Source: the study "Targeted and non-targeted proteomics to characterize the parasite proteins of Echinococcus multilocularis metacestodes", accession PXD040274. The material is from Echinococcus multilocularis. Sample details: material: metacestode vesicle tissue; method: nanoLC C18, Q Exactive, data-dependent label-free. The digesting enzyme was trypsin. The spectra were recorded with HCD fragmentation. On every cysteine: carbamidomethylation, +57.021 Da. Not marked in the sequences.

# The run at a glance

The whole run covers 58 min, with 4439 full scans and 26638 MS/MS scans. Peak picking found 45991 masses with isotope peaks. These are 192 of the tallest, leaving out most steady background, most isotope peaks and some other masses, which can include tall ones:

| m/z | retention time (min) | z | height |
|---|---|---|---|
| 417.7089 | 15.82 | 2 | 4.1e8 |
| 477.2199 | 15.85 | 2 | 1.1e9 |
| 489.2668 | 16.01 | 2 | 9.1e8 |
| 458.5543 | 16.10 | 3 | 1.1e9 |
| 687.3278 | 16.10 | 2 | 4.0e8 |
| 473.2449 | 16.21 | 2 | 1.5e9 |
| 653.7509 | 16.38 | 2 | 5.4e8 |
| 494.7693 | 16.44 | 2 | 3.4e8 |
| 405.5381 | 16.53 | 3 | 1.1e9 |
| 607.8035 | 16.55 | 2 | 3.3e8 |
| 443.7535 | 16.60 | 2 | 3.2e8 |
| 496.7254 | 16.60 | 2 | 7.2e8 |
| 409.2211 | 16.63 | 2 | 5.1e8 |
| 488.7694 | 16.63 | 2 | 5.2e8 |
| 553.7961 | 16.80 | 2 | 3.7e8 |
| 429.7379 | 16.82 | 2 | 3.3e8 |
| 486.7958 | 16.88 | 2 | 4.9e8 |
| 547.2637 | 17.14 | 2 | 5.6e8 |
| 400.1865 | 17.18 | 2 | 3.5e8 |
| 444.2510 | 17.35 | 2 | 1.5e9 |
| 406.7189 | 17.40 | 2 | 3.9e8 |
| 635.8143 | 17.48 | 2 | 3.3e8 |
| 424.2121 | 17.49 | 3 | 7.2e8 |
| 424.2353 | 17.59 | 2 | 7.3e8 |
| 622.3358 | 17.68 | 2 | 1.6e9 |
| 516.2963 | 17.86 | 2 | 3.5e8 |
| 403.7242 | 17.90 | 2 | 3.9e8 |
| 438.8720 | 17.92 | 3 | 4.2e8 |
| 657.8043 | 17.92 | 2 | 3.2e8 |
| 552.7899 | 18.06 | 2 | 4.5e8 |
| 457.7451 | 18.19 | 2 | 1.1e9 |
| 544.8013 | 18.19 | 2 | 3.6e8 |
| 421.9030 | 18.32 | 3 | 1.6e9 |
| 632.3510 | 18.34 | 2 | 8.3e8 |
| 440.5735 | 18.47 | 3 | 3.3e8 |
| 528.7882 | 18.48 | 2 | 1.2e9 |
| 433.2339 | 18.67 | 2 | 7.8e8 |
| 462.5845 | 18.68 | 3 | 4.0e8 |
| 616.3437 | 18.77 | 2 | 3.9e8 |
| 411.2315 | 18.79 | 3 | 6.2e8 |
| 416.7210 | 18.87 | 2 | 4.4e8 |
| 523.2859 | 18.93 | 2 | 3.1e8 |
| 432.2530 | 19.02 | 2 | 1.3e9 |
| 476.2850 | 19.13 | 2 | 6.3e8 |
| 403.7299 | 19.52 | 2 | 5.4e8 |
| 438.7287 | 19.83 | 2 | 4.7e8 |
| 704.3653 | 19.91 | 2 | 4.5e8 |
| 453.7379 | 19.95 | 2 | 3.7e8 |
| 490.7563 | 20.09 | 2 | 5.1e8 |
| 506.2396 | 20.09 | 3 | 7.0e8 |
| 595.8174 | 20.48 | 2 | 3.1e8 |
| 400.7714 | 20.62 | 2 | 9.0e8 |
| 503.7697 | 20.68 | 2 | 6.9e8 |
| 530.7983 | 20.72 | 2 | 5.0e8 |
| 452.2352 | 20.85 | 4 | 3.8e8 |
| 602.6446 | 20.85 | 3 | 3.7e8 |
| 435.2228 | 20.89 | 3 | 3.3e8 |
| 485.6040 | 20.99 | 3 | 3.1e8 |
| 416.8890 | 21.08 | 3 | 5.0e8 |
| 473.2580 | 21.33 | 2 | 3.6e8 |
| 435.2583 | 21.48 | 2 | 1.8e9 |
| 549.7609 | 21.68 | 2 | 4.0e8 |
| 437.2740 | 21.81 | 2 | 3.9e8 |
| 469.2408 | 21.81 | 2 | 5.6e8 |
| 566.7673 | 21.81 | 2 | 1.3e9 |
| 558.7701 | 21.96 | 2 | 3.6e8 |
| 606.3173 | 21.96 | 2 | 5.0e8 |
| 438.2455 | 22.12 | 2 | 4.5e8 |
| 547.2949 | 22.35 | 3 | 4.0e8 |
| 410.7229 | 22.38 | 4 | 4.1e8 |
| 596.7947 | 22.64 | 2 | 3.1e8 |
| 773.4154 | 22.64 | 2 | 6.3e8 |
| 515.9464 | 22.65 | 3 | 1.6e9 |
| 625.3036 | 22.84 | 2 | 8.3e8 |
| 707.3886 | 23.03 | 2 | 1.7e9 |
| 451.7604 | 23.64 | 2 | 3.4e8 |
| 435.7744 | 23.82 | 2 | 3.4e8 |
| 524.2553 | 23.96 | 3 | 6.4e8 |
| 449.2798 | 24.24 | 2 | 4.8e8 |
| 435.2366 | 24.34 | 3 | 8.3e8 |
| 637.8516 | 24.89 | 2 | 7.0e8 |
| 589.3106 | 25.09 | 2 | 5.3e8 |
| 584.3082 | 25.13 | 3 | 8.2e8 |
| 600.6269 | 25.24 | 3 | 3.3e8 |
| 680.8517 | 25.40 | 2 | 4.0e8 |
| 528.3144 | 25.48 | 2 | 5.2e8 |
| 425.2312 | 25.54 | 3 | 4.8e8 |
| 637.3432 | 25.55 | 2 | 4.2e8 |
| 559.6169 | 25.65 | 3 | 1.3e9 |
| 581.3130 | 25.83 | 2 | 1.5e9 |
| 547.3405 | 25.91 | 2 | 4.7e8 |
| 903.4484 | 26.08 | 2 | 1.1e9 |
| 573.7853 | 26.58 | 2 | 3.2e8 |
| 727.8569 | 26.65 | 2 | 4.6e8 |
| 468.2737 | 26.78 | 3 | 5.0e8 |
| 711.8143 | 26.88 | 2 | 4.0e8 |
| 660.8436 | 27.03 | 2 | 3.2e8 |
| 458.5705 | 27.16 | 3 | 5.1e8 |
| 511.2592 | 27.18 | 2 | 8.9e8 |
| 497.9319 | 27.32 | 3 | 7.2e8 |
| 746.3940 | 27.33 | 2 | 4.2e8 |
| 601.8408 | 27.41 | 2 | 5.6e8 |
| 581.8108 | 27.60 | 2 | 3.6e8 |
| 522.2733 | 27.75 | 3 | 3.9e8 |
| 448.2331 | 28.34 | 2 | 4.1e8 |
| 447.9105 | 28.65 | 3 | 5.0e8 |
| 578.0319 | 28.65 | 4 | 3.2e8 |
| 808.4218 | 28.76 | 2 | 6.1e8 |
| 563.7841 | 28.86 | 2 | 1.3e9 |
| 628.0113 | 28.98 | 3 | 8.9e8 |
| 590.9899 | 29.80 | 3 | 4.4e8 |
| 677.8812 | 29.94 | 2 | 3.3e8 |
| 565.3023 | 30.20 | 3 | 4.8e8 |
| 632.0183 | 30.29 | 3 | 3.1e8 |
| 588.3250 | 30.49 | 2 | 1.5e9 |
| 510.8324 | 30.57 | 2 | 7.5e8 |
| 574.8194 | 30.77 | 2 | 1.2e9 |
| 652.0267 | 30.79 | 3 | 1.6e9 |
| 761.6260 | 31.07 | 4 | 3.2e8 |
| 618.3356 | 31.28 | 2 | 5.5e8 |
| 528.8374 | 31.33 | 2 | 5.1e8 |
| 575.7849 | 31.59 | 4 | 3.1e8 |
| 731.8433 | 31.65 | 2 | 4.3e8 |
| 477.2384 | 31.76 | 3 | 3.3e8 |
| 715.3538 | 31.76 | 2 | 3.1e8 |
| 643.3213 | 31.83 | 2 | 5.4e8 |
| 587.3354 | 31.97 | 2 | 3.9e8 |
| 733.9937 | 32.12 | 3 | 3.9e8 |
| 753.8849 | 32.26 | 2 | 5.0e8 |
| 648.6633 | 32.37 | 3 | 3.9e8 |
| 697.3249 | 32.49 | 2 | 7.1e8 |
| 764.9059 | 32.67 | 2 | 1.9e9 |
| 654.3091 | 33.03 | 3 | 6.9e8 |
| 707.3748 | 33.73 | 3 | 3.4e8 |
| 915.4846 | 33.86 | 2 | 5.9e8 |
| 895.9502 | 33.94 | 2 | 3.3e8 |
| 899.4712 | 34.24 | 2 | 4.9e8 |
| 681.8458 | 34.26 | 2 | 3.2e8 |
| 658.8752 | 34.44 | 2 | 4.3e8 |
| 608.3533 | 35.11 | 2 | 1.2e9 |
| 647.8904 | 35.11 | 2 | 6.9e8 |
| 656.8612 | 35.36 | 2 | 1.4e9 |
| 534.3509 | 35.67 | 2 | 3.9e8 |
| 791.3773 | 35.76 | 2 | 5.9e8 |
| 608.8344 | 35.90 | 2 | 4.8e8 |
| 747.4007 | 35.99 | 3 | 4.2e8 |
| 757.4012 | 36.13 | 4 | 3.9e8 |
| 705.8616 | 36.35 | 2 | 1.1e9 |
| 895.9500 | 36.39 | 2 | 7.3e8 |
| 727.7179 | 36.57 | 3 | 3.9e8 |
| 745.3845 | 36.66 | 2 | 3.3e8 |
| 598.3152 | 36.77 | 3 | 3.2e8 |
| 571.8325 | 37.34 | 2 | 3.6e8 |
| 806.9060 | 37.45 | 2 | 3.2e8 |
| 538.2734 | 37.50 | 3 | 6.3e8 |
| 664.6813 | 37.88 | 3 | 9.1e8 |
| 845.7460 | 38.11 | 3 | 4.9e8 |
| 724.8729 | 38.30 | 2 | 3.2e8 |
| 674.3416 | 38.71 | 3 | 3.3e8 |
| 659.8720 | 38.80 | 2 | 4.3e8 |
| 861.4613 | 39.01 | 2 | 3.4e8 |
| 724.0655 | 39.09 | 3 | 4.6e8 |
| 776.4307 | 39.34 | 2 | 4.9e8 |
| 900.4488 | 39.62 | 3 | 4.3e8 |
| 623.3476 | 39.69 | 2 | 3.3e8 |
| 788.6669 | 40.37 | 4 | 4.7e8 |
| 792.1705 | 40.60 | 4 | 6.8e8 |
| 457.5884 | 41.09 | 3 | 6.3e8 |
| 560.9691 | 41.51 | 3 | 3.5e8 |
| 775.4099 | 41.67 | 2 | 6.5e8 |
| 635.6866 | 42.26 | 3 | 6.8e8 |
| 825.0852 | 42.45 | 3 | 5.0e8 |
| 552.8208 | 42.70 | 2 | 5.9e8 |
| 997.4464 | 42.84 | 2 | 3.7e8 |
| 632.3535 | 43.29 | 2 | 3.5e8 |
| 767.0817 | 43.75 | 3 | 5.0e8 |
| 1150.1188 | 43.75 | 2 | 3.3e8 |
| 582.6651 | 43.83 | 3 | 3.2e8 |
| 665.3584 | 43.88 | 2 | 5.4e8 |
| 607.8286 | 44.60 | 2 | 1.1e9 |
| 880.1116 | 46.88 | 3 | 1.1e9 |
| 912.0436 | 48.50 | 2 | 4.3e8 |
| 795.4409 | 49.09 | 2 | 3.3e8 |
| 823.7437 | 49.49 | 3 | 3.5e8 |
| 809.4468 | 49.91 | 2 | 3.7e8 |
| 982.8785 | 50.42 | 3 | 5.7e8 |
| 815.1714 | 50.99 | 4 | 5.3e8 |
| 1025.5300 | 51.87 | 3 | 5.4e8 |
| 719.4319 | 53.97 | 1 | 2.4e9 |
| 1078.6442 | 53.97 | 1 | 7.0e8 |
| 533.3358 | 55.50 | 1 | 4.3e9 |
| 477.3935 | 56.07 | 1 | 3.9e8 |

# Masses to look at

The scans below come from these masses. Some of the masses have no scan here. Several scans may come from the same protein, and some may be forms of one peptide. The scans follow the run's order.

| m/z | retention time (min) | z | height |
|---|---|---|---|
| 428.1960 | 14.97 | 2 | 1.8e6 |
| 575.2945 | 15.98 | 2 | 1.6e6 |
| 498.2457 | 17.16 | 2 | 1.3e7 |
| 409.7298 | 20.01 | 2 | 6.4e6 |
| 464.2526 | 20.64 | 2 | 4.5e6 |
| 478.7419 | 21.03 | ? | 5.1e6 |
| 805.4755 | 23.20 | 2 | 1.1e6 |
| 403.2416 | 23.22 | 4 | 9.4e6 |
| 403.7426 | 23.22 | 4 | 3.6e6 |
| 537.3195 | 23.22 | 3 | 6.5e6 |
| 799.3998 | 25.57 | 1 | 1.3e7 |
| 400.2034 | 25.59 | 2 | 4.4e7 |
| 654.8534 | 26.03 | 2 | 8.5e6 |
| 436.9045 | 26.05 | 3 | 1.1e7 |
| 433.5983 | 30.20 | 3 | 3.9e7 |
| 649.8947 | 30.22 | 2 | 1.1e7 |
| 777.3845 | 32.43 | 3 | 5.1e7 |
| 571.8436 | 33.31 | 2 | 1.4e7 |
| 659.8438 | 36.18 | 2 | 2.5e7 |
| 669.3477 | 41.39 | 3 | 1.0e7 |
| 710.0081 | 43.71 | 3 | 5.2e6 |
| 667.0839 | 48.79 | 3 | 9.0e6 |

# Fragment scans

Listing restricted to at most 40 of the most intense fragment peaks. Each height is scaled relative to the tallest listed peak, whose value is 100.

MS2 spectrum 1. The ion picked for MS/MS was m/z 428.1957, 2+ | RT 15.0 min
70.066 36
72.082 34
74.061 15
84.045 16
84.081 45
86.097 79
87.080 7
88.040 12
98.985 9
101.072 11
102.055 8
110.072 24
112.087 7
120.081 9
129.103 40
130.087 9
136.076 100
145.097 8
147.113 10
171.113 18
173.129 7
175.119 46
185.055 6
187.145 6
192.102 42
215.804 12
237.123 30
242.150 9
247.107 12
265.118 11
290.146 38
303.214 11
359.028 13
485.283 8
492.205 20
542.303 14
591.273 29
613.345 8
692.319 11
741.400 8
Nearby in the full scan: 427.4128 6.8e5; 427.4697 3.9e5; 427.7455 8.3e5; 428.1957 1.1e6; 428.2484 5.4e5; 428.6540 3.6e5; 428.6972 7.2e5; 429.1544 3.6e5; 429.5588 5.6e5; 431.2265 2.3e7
Fragment matches:
* 175.119 = y1 +R
* 290.146 = y2 +D
* 492.205 = y4 +SD
* 591.273 = y5 +V
* 692.319 = y6 +T
* 265.118 = b2 +YT
* 247.107 = b2-H2O
* 237.123 = a2
* 72.082 = immonium V
* 74.061 = immonium T
* 88.040 = immonium D
* 112.087 = immonium R-NH3
* 136.076 = immonium Y
Sequence: YTVSDDR
Reliability: 99%
Protein: Large ribosomal subunit protein eL6 (EmuJ_000446300, A0A068XXS3)
Apparently also in the isolation window: IGAAGPAAAR/2 at m/z 427.75, with b2 171.113, b3 242.150, y5 485.283, y6 542.303, y7 613.345, y9 741.400

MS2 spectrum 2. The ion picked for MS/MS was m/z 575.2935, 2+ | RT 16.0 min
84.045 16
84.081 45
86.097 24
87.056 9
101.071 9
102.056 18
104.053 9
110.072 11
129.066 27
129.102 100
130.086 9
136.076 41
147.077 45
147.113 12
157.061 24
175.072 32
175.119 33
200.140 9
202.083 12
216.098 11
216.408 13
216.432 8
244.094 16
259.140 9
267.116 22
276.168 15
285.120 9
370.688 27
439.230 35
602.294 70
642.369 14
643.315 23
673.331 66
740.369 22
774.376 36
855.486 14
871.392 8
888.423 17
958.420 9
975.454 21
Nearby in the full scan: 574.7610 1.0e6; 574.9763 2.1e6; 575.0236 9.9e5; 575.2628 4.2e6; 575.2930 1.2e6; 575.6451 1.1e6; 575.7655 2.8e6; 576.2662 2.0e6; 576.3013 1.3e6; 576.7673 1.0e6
Fragment matches:
* 175.119 = y1 +R
* 642.369 = y5
* 855.486 = y7 +NV
* 975.454 = b8
* 267.116 = a2
* 84.045 = immonium Q-NH3
* 84.081 = immonium K-NH3
* 87.056 = immonium N
* 101.071 = immonium Q
* 104.053 = immonium M
* 136.076 = immonium Y
Sequence: MYNVQNPKR
Reliability: 90%
Protein: Large ribosomal subunit protein eL6 (EmuJ_000446300, A0A068XXS3)
Apparently also in the isolation window: SSSNTAYYTR/2 at m/z 575.26, with b2 175.072, y2 276.168, y3 439.230, y4 602.294, y5 673.331, y6 774.376, y7 888.423

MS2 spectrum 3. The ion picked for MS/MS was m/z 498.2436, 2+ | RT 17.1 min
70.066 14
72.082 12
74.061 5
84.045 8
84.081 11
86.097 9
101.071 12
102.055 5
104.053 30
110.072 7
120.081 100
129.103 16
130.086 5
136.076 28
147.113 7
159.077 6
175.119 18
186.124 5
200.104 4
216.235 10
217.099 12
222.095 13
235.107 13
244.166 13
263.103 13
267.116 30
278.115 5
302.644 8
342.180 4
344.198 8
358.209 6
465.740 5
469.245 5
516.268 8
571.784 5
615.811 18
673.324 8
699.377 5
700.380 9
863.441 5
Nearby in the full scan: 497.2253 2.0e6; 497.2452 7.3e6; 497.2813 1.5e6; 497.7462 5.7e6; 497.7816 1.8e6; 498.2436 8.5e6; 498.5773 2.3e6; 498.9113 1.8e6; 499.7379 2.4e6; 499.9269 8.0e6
Fragment matches:
* 147.113 = y1 +K
* 244.166 = y2 +P
* 358.209 = y3 +N
* 699.377 = y6 +NVQ
* 129.103 = y1-H2O
* 130.086 = y1-NH3
* 469.245 = y4-NH3
* 267.116 = a2
* 70.066 = immonium P
* 72.082 = immonium V
* 84.045 = immonium Q-NH3
* 84.081 = immonium K-NH3
* 101.071 = immonium Q
* 104.053 = immonium M
* 136.076 = immonium Y
* 700.380 = y6 M+1
Sequence: MYNVQNPK picked at isotope +2
Reliability: 65%
Protein: Large ribosomal subunit protein eL6 (EmuJ_000446300, A0A068XXS3), if the peptide is right

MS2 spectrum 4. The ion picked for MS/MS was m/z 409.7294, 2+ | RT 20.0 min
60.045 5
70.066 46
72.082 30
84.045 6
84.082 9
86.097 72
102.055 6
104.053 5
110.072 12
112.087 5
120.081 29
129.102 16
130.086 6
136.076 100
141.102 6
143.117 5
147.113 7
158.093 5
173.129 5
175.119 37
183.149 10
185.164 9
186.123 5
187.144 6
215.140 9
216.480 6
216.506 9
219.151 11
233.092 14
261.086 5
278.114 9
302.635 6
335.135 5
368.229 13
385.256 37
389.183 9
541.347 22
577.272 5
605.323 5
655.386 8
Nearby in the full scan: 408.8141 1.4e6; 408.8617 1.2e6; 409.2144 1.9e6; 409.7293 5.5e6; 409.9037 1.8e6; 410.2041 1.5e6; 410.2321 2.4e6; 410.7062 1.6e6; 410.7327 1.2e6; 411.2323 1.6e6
Fragment matches:
* 175.119 = y1 +R
* 385.256 = y3 +PL
* 541.347 = y5 +GV
* 655.386 = y6 +N
* 278.114 = b2 +YN
* 335.135 = b3 +G
* 158.093 = y1-NH3
* 368.229 = y3-NH3
* 261.086 = b2-NH3
* 70.066 = immonium P
* 72.082 = immonium V
* 86.097 = immonium L/I
* 112.087 = immonium R-NH3
* 136.076 = immonium Y
Sequence: YNGVPLR
Reliability: 99%
Protein: Large ribosomal subunit protein eL6 (EmuJ_000446300, A0A068XXS3)

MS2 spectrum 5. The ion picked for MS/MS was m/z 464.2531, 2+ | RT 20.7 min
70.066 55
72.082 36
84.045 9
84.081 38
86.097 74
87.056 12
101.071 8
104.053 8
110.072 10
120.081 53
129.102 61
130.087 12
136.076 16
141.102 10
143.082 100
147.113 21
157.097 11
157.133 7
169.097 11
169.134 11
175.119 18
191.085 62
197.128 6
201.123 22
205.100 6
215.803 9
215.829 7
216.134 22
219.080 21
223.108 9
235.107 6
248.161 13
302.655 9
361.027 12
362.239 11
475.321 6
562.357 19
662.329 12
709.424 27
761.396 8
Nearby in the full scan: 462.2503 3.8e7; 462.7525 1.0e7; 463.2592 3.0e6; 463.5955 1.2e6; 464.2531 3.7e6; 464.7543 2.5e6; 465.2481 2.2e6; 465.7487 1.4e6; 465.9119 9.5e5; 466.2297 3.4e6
Fragment matches:
* 147.113 = y1 +K
* 362.239 = y3 +SK
* 475.321 = y4 +L
* 562.357 = y5 +S
* 709.424 = y6 +F
* 219.080 = b2 +SM
* 129.102 = y1-H2O
* 130.087 = y1-NH3
* 191.085 = a2
* 84.081 = immonium K-NH3
* 86.097 = immonium L/I
* 104.053 = immonium M
* 120.081 = immonium F
Sequence: SMFSLSKK
Reliability: 99%
Protein: Large ribosomal subunit protein eL6 (EmuJ_000446300, A0A068XXS3)

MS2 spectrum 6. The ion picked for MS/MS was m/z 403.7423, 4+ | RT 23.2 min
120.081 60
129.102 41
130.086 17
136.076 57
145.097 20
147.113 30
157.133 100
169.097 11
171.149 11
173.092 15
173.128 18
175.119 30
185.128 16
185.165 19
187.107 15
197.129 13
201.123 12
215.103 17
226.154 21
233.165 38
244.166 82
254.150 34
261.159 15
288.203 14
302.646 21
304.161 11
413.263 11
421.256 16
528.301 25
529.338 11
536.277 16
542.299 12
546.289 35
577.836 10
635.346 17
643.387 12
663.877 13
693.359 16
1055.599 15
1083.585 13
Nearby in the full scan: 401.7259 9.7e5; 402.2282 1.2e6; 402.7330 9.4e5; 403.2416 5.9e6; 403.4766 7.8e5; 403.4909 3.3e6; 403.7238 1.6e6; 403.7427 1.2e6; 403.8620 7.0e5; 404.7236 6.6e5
Fragment matches:
* 147.113 = y1 +K
* 244.166 = y2 +P
* 663.877 = y12++
* 185.128 = b2 +AI
* 129.102 = y1-H2O
* 130.086 = y1-NH3
* 226.154 = y2-H2O
* 157.133 = a2
* 413.263 = AGRK internal
* 136.076 = immonium Y
Sequence: AIVDAGRKPPVYVPK picked at isotope +2
Reliability: 85%
Protein: Large ribosomal subunit protein eL6 (EmuJ_000446300, A0A068XXS3)

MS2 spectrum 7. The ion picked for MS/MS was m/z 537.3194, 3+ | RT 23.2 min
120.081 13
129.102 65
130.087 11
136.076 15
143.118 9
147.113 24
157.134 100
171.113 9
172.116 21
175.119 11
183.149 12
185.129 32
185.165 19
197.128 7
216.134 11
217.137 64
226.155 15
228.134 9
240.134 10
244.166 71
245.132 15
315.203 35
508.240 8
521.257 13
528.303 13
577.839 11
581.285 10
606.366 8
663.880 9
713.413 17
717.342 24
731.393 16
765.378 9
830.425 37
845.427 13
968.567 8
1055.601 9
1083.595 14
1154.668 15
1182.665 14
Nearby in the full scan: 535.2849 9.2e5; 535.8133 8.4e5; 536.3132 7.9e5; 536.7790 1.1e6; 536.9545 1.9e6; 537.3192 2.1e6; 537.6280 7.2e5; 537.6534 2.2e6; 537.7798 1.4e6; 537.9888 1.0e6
Fragment matches:
* 147.113 = y1 +K
* 244.166 = y2 +P
* 606.366 = y11++
* 663.880 = y12++ +D
* 713.413 = y13++ +V
* 185.129 = b2 +AI
* 129.102 = y1-H2O
* 130.087 = y1-NH3
* 226.155 = y2-H2O
* 157.134 = a2
* 136.076 = immonium Y
Sequence: AIVDAGRKPPVYVPK
Reliability: 90%
Protein: Large ribosomal subunit protein eL6 (EmuJ_000446300, A0A068XXS3)

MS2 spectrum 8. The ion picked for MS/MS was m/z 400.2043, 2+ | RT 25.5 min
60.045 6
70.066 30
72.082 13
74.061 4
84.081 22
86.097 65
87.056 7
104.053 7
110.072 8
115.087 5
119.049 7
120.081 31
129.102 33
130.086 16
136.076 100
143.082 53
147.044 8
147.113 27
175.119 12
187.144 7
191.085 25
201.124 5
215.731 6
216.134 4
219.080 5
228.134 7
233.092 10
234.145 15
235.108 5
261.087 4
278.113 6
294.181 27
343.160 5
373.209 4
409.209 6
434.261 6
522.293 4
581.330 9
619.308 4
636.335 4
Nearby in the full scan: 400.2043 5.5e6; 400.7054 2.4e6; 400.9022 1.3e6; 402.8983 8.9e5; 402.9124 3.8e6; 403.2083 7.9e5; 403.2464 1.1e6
Compared with scan 5, the neutral mass is about 128.10 Da lighter. The peaks in common include that scan's b2 and y1. Moved by the same mass: that scan's y3 to 234.145 (y2 here), y5 to 434.261 (y4 here), y6 to 581.330 (y5 here).
Fragment matches:
* 147.113 = y1 +K
* 234.145 = y2 +S
* 434.261 = y4 +SL
* 581.330 = y5 +F
* 219.080 = b2 +SM
* 129.102 = y1-H2O
* 130.086 = y1-NH3
* 216.134 = y2-H2O
* 60.045 = a1
* 191.085 = a2
* 84.081 = immonium K-NH3
* 86.097 = immonium L/I
* 104.053 = immonium M
* 120.081 = immonium F
Sequence: SMFSLSK
Reliability: 99%
Protein: Large ribosomal subunit protein eL6 (EmuJ_000446300, A0A068XXS3)

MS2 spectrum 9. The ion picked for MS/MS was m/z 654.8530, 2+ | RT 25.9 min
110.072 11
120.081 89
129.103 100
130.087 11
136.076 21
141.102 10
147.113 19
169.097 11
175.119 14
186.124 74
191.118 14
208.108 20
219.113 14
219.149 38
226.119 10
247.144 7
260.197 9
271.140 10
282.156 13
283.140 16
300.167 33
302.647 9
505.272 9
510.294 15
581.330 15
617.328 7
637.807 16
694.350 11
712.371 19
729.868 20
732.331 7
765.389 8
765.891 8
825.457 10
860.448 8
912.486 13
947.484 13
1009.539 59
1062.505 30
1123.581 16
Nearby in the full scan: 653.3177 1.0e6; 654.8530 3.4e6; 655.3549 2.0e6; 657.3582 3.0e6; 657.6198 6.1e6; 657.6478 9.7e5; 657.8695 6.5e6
Fragment matches:
* 147.113 = y1 +K
* 260.197 = y2 +L
* 510.294 = y4 +SY
* 581.330 = y5 +A
* 712.371 = y6 +M
* 825.457 = y7 +I
* 912.486 = y8 +S
* 1009.539 = y9 +P
* 505.272 = y9++
* 1123.581 = y10 +N
* 186.124 = b2 +GK
* 300.167 = b3 +N
* 129.103 = y1-H2O
* 130.087 = y1-NH3
* 169.097 = b2-NH3
* 282.156 = b3-H2O
* 283.140 = b3-NH3
* 136.076 = immonium Y
Sequence: GKNPSIMASYLK
Reliability: 99%
Protein: Large ribosomal subunit protein eL6 (EmuJ_000446300, A0A068XXS3)

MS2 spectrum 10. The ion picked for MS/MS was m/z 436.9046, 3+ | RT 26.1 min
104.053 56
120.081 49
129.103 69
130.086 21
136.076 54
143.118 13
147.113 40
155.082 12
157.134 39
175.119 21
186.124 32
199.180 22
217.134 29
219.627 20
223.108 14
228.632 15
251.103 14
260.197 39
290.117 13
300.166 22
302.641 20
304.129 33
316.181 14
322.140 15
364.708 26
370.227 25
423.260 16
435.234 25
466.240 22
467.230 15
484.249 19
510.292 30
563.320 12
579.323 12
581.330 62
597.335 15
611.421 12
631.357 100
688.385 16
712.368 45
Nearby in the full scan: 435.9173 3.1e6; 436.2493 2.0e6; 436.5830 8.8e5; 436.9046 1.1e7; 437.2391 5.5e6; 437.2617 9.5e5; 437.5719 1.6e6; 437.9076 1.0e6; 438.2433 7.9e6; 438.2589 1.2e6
The same neutral mass as scan 9, in a different charge state and at about the same time. The peaks in common include that scan's b2, b3, y1, y2, y4, y5 and y6.
Fragment matches:
* 147.113 = y1 +K
* 260.197 = y2 +L
* 423.260 = y3 +Y
* 510.292 = y4 +S
* 581.330 = y5 +A
* 712.368 = y6 +M
* 186.124 = b2 +GK
* 300.166 = b3 +N
* 484.249 = b5 +PS
* 597.335 = b6 +I
* 129.103 = y1-H2O
* 130.086 = y1-NH3
* 563.320 = y5-H2O
* 466.240 = b5-H2O
* 579.323 = b6-H2O
* 223.108 = SY-CO internal
* 251.103 = SY internal
* 290.117 = MAS internal
* 304.129 = ASY-H2O internal
* 322.140 = ASY internal
* 104.053 = immonium M
* 136.076 = immonium Y
Sequence: GKNPSIMASYLK
Reliability: 99%
Protein: Large ribosomal subunit protein eL6 (EmuJ_000446300, A0A068XXS3)

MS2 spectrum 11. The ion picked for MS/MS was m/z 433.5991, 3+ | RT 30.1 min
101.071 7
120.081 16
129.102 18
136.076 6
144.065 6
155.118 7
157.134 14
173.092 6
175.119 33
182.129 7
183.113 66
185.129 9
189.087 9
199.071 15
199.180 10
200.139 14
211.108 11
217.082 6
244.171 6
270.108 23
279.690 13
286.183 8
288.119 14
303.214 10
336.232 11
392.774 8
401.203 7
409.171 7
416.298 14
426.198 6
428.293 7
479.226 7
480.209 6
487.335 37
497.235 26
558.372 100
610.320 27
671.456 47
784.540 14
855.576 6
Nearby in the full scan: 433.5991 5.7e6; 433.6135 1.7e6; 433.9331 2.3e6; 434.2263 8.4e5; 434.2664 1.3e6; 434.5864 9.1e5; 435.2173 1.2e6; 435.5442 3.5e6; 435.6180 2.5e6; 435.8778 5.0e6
Fragment matches:
* 175.119 = y1 +R
* 303.214 = y2 +K
* 416.298 = y3 +I
* 487.335 = y4 +A
* 244.171 = y4++
* 558.372 = y5 +A
* 279.690 = y5++
* 671.456 = y6 +I
* 336.232 = y6++
* 784.540 = y7 +L
* 392.774 = y7++
* 855.576 = y8 +A
* 428.293 = y8++
* 211.108 = b2-NH3
* 426.198 = b4-H2O
* 497.235 = b5-H2O
* 610.320 = b6-H2O
* 101.071 = a1
* 200.139 = a2
* 157.134 = AL-CO internal
* 173.092 = TA internal
* 185.129 = AL internal
* 189.087 = DT-CO internal
* 199.071 = DT-H2O internal
* 217.082 = DT internal
* 270.108 = DTA-H2O internal
* 288.119 = DTA internal
* 401.203 = DTAL internal
Sequence: QVDTALIAAIKR
Reliability: 99%
Protein: Large ribosomal subunit protein eL6 (EmuJ_000446300, A0A068XXS3)

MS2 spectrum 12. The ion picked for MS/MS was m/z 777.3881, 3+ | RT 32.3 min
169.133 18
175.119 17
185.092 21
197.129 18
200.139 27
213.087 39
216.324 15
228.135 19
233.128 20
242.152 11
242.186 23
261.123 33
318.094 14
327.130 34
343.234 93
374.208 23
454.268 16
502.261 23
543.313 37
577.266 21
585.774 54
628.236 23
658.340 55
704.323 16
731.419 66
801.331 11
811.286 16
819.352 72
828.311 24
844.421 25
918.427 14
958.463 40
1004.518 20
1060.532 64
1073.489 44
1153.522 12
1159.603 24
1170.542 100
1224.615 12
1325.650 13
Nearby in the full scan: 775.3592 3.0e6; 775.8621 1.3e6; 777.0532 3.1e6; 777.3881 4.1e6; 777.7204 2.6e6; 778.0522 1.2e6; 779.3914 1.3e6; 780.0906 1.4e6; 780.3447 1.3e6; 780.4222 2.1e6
Fragment matches: none made
Sequence: not identified

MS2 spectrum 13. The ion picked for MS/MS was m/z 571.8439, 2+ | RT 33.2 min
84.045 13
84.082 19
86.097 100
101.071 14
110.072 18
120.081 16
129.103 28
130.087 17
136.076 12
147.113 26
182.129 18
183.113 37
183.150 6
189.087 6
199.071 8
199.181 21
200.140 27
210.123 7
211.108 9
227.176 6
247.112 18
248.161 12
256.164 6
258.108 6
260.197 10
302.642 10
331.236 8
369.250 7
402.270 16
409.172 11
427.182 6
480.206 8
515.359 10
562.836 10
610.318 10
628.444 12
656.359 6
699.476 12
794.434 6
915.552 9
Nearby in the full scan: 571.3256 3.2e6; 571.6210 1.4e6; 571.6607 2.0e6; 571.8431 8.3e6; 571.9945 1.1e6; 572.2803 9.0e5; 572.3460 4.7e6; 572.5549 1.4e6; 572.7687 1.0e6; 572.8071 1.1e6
Against scan 11, this peptide measures about 156.10 Da lighter. Moved by the same mass: that scan's y2 to 147.113 (y1 here), y3 to 260.197 (y2 here), y4 to 331.236 (y3 here), y5 to 402.270 (y4 here), y6 to 515.359 (y5 here).
Fragment matches:
* 147.113 = y1 +K
* 260.197 = y2 +I
* 331.236 = y3 +A
* 402.270 = y4 +A
* 515.359 = y5 +I
* 628.444 = y6 +L
* 699.476 = y7 +A
* 915.552 = y9 +DT
* 129.103 = y1-H2O
* 130.087 = y1-NH3
* 210.123 = b2-H2O
* 211.108 = b2-NH3
* 427.182 = b4-NH3
* 610.318 = b6-H2O
* 794.434 = b8-H2O
* 101.071 = a1
* 200.140 = a2
* 562.836 = parent-H2O++
* 199.181 = LI-CO internal
* 227.176 = LI internal
* 256.164 = IAA internal
* 369.250 = ALIA internal
* 84.045 = immonium Q-NH3
* 84.082 = immonium K-NH3
* 86.097 = immonium L/I
Sequence: QVDTALIAAIK
Reliability: 99%
Protein: Large ribosomal subunit protein eL6 (EmuJ_000446300, A0A068XXS3)

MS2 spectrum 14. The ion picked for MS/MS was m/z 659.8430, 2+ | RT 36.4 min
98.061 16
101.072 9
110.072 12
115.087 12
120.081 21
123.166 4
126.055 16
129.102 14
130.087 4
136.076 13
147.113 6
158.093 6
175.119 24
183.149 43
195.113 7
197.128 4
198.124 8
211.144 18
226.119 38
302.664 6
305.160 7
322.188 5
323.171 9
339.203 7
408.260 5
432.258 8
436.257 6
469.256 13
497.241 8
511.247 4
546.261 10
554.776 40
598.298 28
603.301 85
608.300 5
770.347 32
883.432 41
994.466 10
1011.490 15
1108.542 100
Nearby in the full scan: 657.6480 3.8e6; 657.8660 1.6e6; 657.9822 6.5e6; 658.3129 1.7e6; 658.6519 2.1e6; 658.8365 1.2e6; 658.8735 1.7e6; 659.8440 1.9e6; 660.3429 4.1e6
Fragment matches:
* 175.119 = y1 +R
* 322.188 = y2 +F
* 469.256 = y3 +F
* 598.298 = y4 +E
* 770.347 = y6 +GD
* 883.432 = y7 +L
* 1011.490 = y8 +Q
* 1108.542 = y9 +P
* 554.776 = y9++
* 603.301 = y10++ +P
* 211.144 = b2 +IP
* 436.257 = b4 +PQ
* 158.093 = y1-NH3
* 305.160 = y2-NH3
* 994.466 = y8-NH3
* 497.241 = y8-H2O++
* 546.261 = y9-NH3++
* 183.149 = a2
* 408.260 = a4
* 195.113 = PP internal
* 198.124 = PQ-CO internal
* 226.119 = PQ internal
* 323.171 = PPQ internal
* 339.203 = PQL internal
* 608.300 = PPQLGD internal
* 101.072 = immonium Q
* 120.081 = immonium F
Sequence: IPPQLGDEFFR
Reliability: 99%
Protein: Large ribosomal subunit protein eL6 (EmuJ_000446300, A0A068XXS3)

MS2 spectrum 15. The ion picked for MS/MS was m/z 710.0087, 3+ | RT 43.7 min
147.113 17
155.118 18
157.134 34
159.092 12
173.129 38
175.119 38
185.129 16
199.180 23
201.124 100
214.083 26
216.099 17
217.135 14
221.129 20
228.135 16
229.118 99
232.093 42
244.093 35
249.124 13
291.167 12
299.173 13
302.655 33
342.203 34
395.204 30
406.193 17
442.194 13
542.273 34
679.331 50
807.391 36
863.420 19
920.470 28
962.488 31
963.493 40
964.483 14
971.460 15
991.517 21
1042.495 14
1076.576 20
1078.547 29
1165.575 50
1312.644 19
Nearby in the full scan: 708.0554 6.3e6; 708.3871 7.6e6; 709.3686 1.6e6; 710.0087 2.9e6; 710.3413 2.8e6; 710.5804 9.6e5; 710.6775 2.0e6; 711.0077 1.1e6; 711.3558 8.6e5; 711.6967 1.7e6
Fragment matches:
* 175.119 = y1 +R
* 395.204 = y3 +GY
* 542.273 = y4 +F
* 679.331 = y5 +H
* 807.391 = y6 +Q
* 920.470 = y7 +L
* 991.517 = y8 +A
* 1078.547 = y9 +S
* 1165.575 = y10 +S
* 1312.644 = y11 +F
* 232.093 = b3 +SGS
* 214.083 = b3-H2O
* 442.194 = b5-H2O
* 342.203 = IDL internal
Sequence: SGSIDLNEFSSALQHFGYR
Reliability: 99%
Protein: Programmed cell death protein (EmuJ_000025200, A0A087VWY5)

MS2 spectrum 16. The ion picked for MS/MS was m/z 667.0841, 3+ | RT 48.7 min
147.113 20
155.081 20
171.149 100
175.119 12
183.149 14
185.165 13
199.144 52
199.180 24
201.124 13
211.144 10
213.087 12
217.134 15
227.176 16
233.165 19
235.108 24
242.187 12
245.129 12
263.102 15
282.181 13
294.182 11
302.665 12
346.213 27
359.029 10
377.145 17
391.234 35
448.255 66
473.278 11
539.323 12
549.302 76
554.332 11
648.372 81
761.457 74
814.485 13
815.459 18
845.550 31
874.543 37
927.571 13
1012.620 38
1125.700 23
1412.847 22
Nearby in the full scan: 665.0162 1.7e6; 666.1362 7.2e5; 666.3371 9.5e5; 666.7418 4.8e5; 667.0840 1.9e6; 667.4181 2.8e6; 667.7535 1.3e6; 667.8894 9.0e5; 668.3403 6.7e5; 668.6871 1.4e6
Fragment matches:
* 147.113 = y1 +K
* 294.182 = y2 +F
* 391.234 = y3 +P
* 448.255 = y4 +G
* 549.302 = y5 +T
* 648.372 = y6 +V
* 761.457 = y7 +L
* 874.543 = y8 +L
* 1412.847 = y14
* 199.144 = b2 +VV
* 346.213 = b3 +F
* 1012.620 = b10
* 1125.700 = b11 +L
* 171.149 = a2
* 155.081 = GP internal
* 183.149 = PL-CO internal
* 199.180 = LL-CO internal
* 201.124 = VT internal
* 211.144 = PL internal
* 217.134 = PF-CO internal
* 227.176 = LL internal
* 242.187 = LK internal
* 245.129 = PF internal
* 282.181 = PLA internal
* 539.323 = PLASGL internal
Sequence: VVFLKPLASGLLLVTGPFK
Reliability: 99%
Protein: Large ribosomal subunit protein eL6 (EmuJ_000446300, A0A068XXS3)

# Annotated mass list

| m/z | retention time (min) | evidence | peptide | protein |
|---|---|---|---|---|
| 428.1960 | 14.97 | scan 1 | YTVSDDR | Large ribosomal subunit protein eL6 (A0A068XXS3) |
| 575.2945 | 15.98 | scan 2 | MYNVQNPKR | Large ribosomal subunit protein eL6 (A0A068XXS3) |
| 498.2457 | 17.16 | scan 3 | MYNVQNPK picked at isotope +2 (uncertain) | Large ribosomal subunit protein eL6 (A0A068XXS3), if the peptide is right |
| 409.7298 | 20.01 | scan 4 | YNGVPLR | Large ribosomal subunit protein eL6 (A0A068XXS3) |
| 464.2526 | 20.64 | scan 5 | SMFSLSKK | Large ribosomal subunit protein eL6 (A0A068XXS3) |
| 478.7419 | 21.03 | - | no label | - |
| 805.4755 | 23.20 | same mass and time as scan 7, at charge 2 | AIVDAGRKPPVYVPK | Large ribosomal subunit protein eL6 (A0A068XXS3) |
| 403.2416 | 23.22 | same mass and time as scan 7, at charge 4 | AIVDAGRKPPVYVPK | Large ribosomal subunit protein eL6 (A0A068XXS3) |
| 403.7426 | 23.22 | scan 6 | AIVDAGRKPPVYVPK picked at isotope +2 | Large ribosomal subunit protein eL6 (A0A068XXS3) |
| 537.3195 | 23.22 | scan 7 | AIVDAGRKPPVYVPK | Large ribosomal subunit protein eL6 (A0A068XXS3) |
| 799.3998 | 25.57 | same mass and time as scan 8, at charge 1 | SMFSLSK | Large ribosomal subunit protein eL6 (A0A068XXS3) |
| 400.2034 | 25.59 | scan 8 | SMFSLSK | Large ribosomal subunit protein eL6 (A0A068XXS3) |
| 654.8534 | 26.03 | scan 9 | GKNPSIMASYLK | Large ribosomal subunit protein eL6 (A0A068XXS3) |
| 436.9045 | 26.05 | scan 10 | GKNPSIMASYLK | Large ribosomal subunit protein eL6 (A0A068XXS3) |
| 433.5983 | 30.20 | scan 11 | QVDTALIAAIKR | Large ribosomal subunit protein eL6 (A0A068XXS3) |
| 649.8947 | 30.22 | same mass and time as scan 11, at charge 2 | QVDTALIAAIKR | Large ribosomal subunit protein eL6 (A0A068XXS3) |
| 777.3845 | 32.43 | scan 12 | no label | - |
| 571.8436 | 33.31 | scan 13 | QVDTALIAAIK | Large ribosomal subunit protein eL6 (A0A068XXS3) |
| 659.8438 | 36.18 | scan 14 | IPPQLGDEFFR | Large ribosomal subunit protein eL6 (A0A068XXS3) |
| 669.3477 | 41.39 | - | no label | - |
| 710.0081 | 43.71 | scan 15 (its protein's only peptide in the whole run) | SGSIDLNEFSSALQHFGYR | Programmed cell death protein (A0A087VWY5) (rests on one peptide) |
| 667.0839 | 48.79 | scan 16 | VVFLKPLASGLLLVTGPFK | Large ribosomal subunit protein eL6 (A0A068XXS3) |

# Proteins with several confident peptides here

- Scans 1, 2, 4, 5, 6, 7, 8, 9, 10, 11, 13, 14 and 16: 11 peptides of Large ribosomal subunit protein eL6 (EmuJ_000446300, A0A068XXS3). These scans cover residues 2-16, 68-76, 115-140, 161-171, 192-198 and 204-235 of its 243 residues. Scan 3 may belong here too.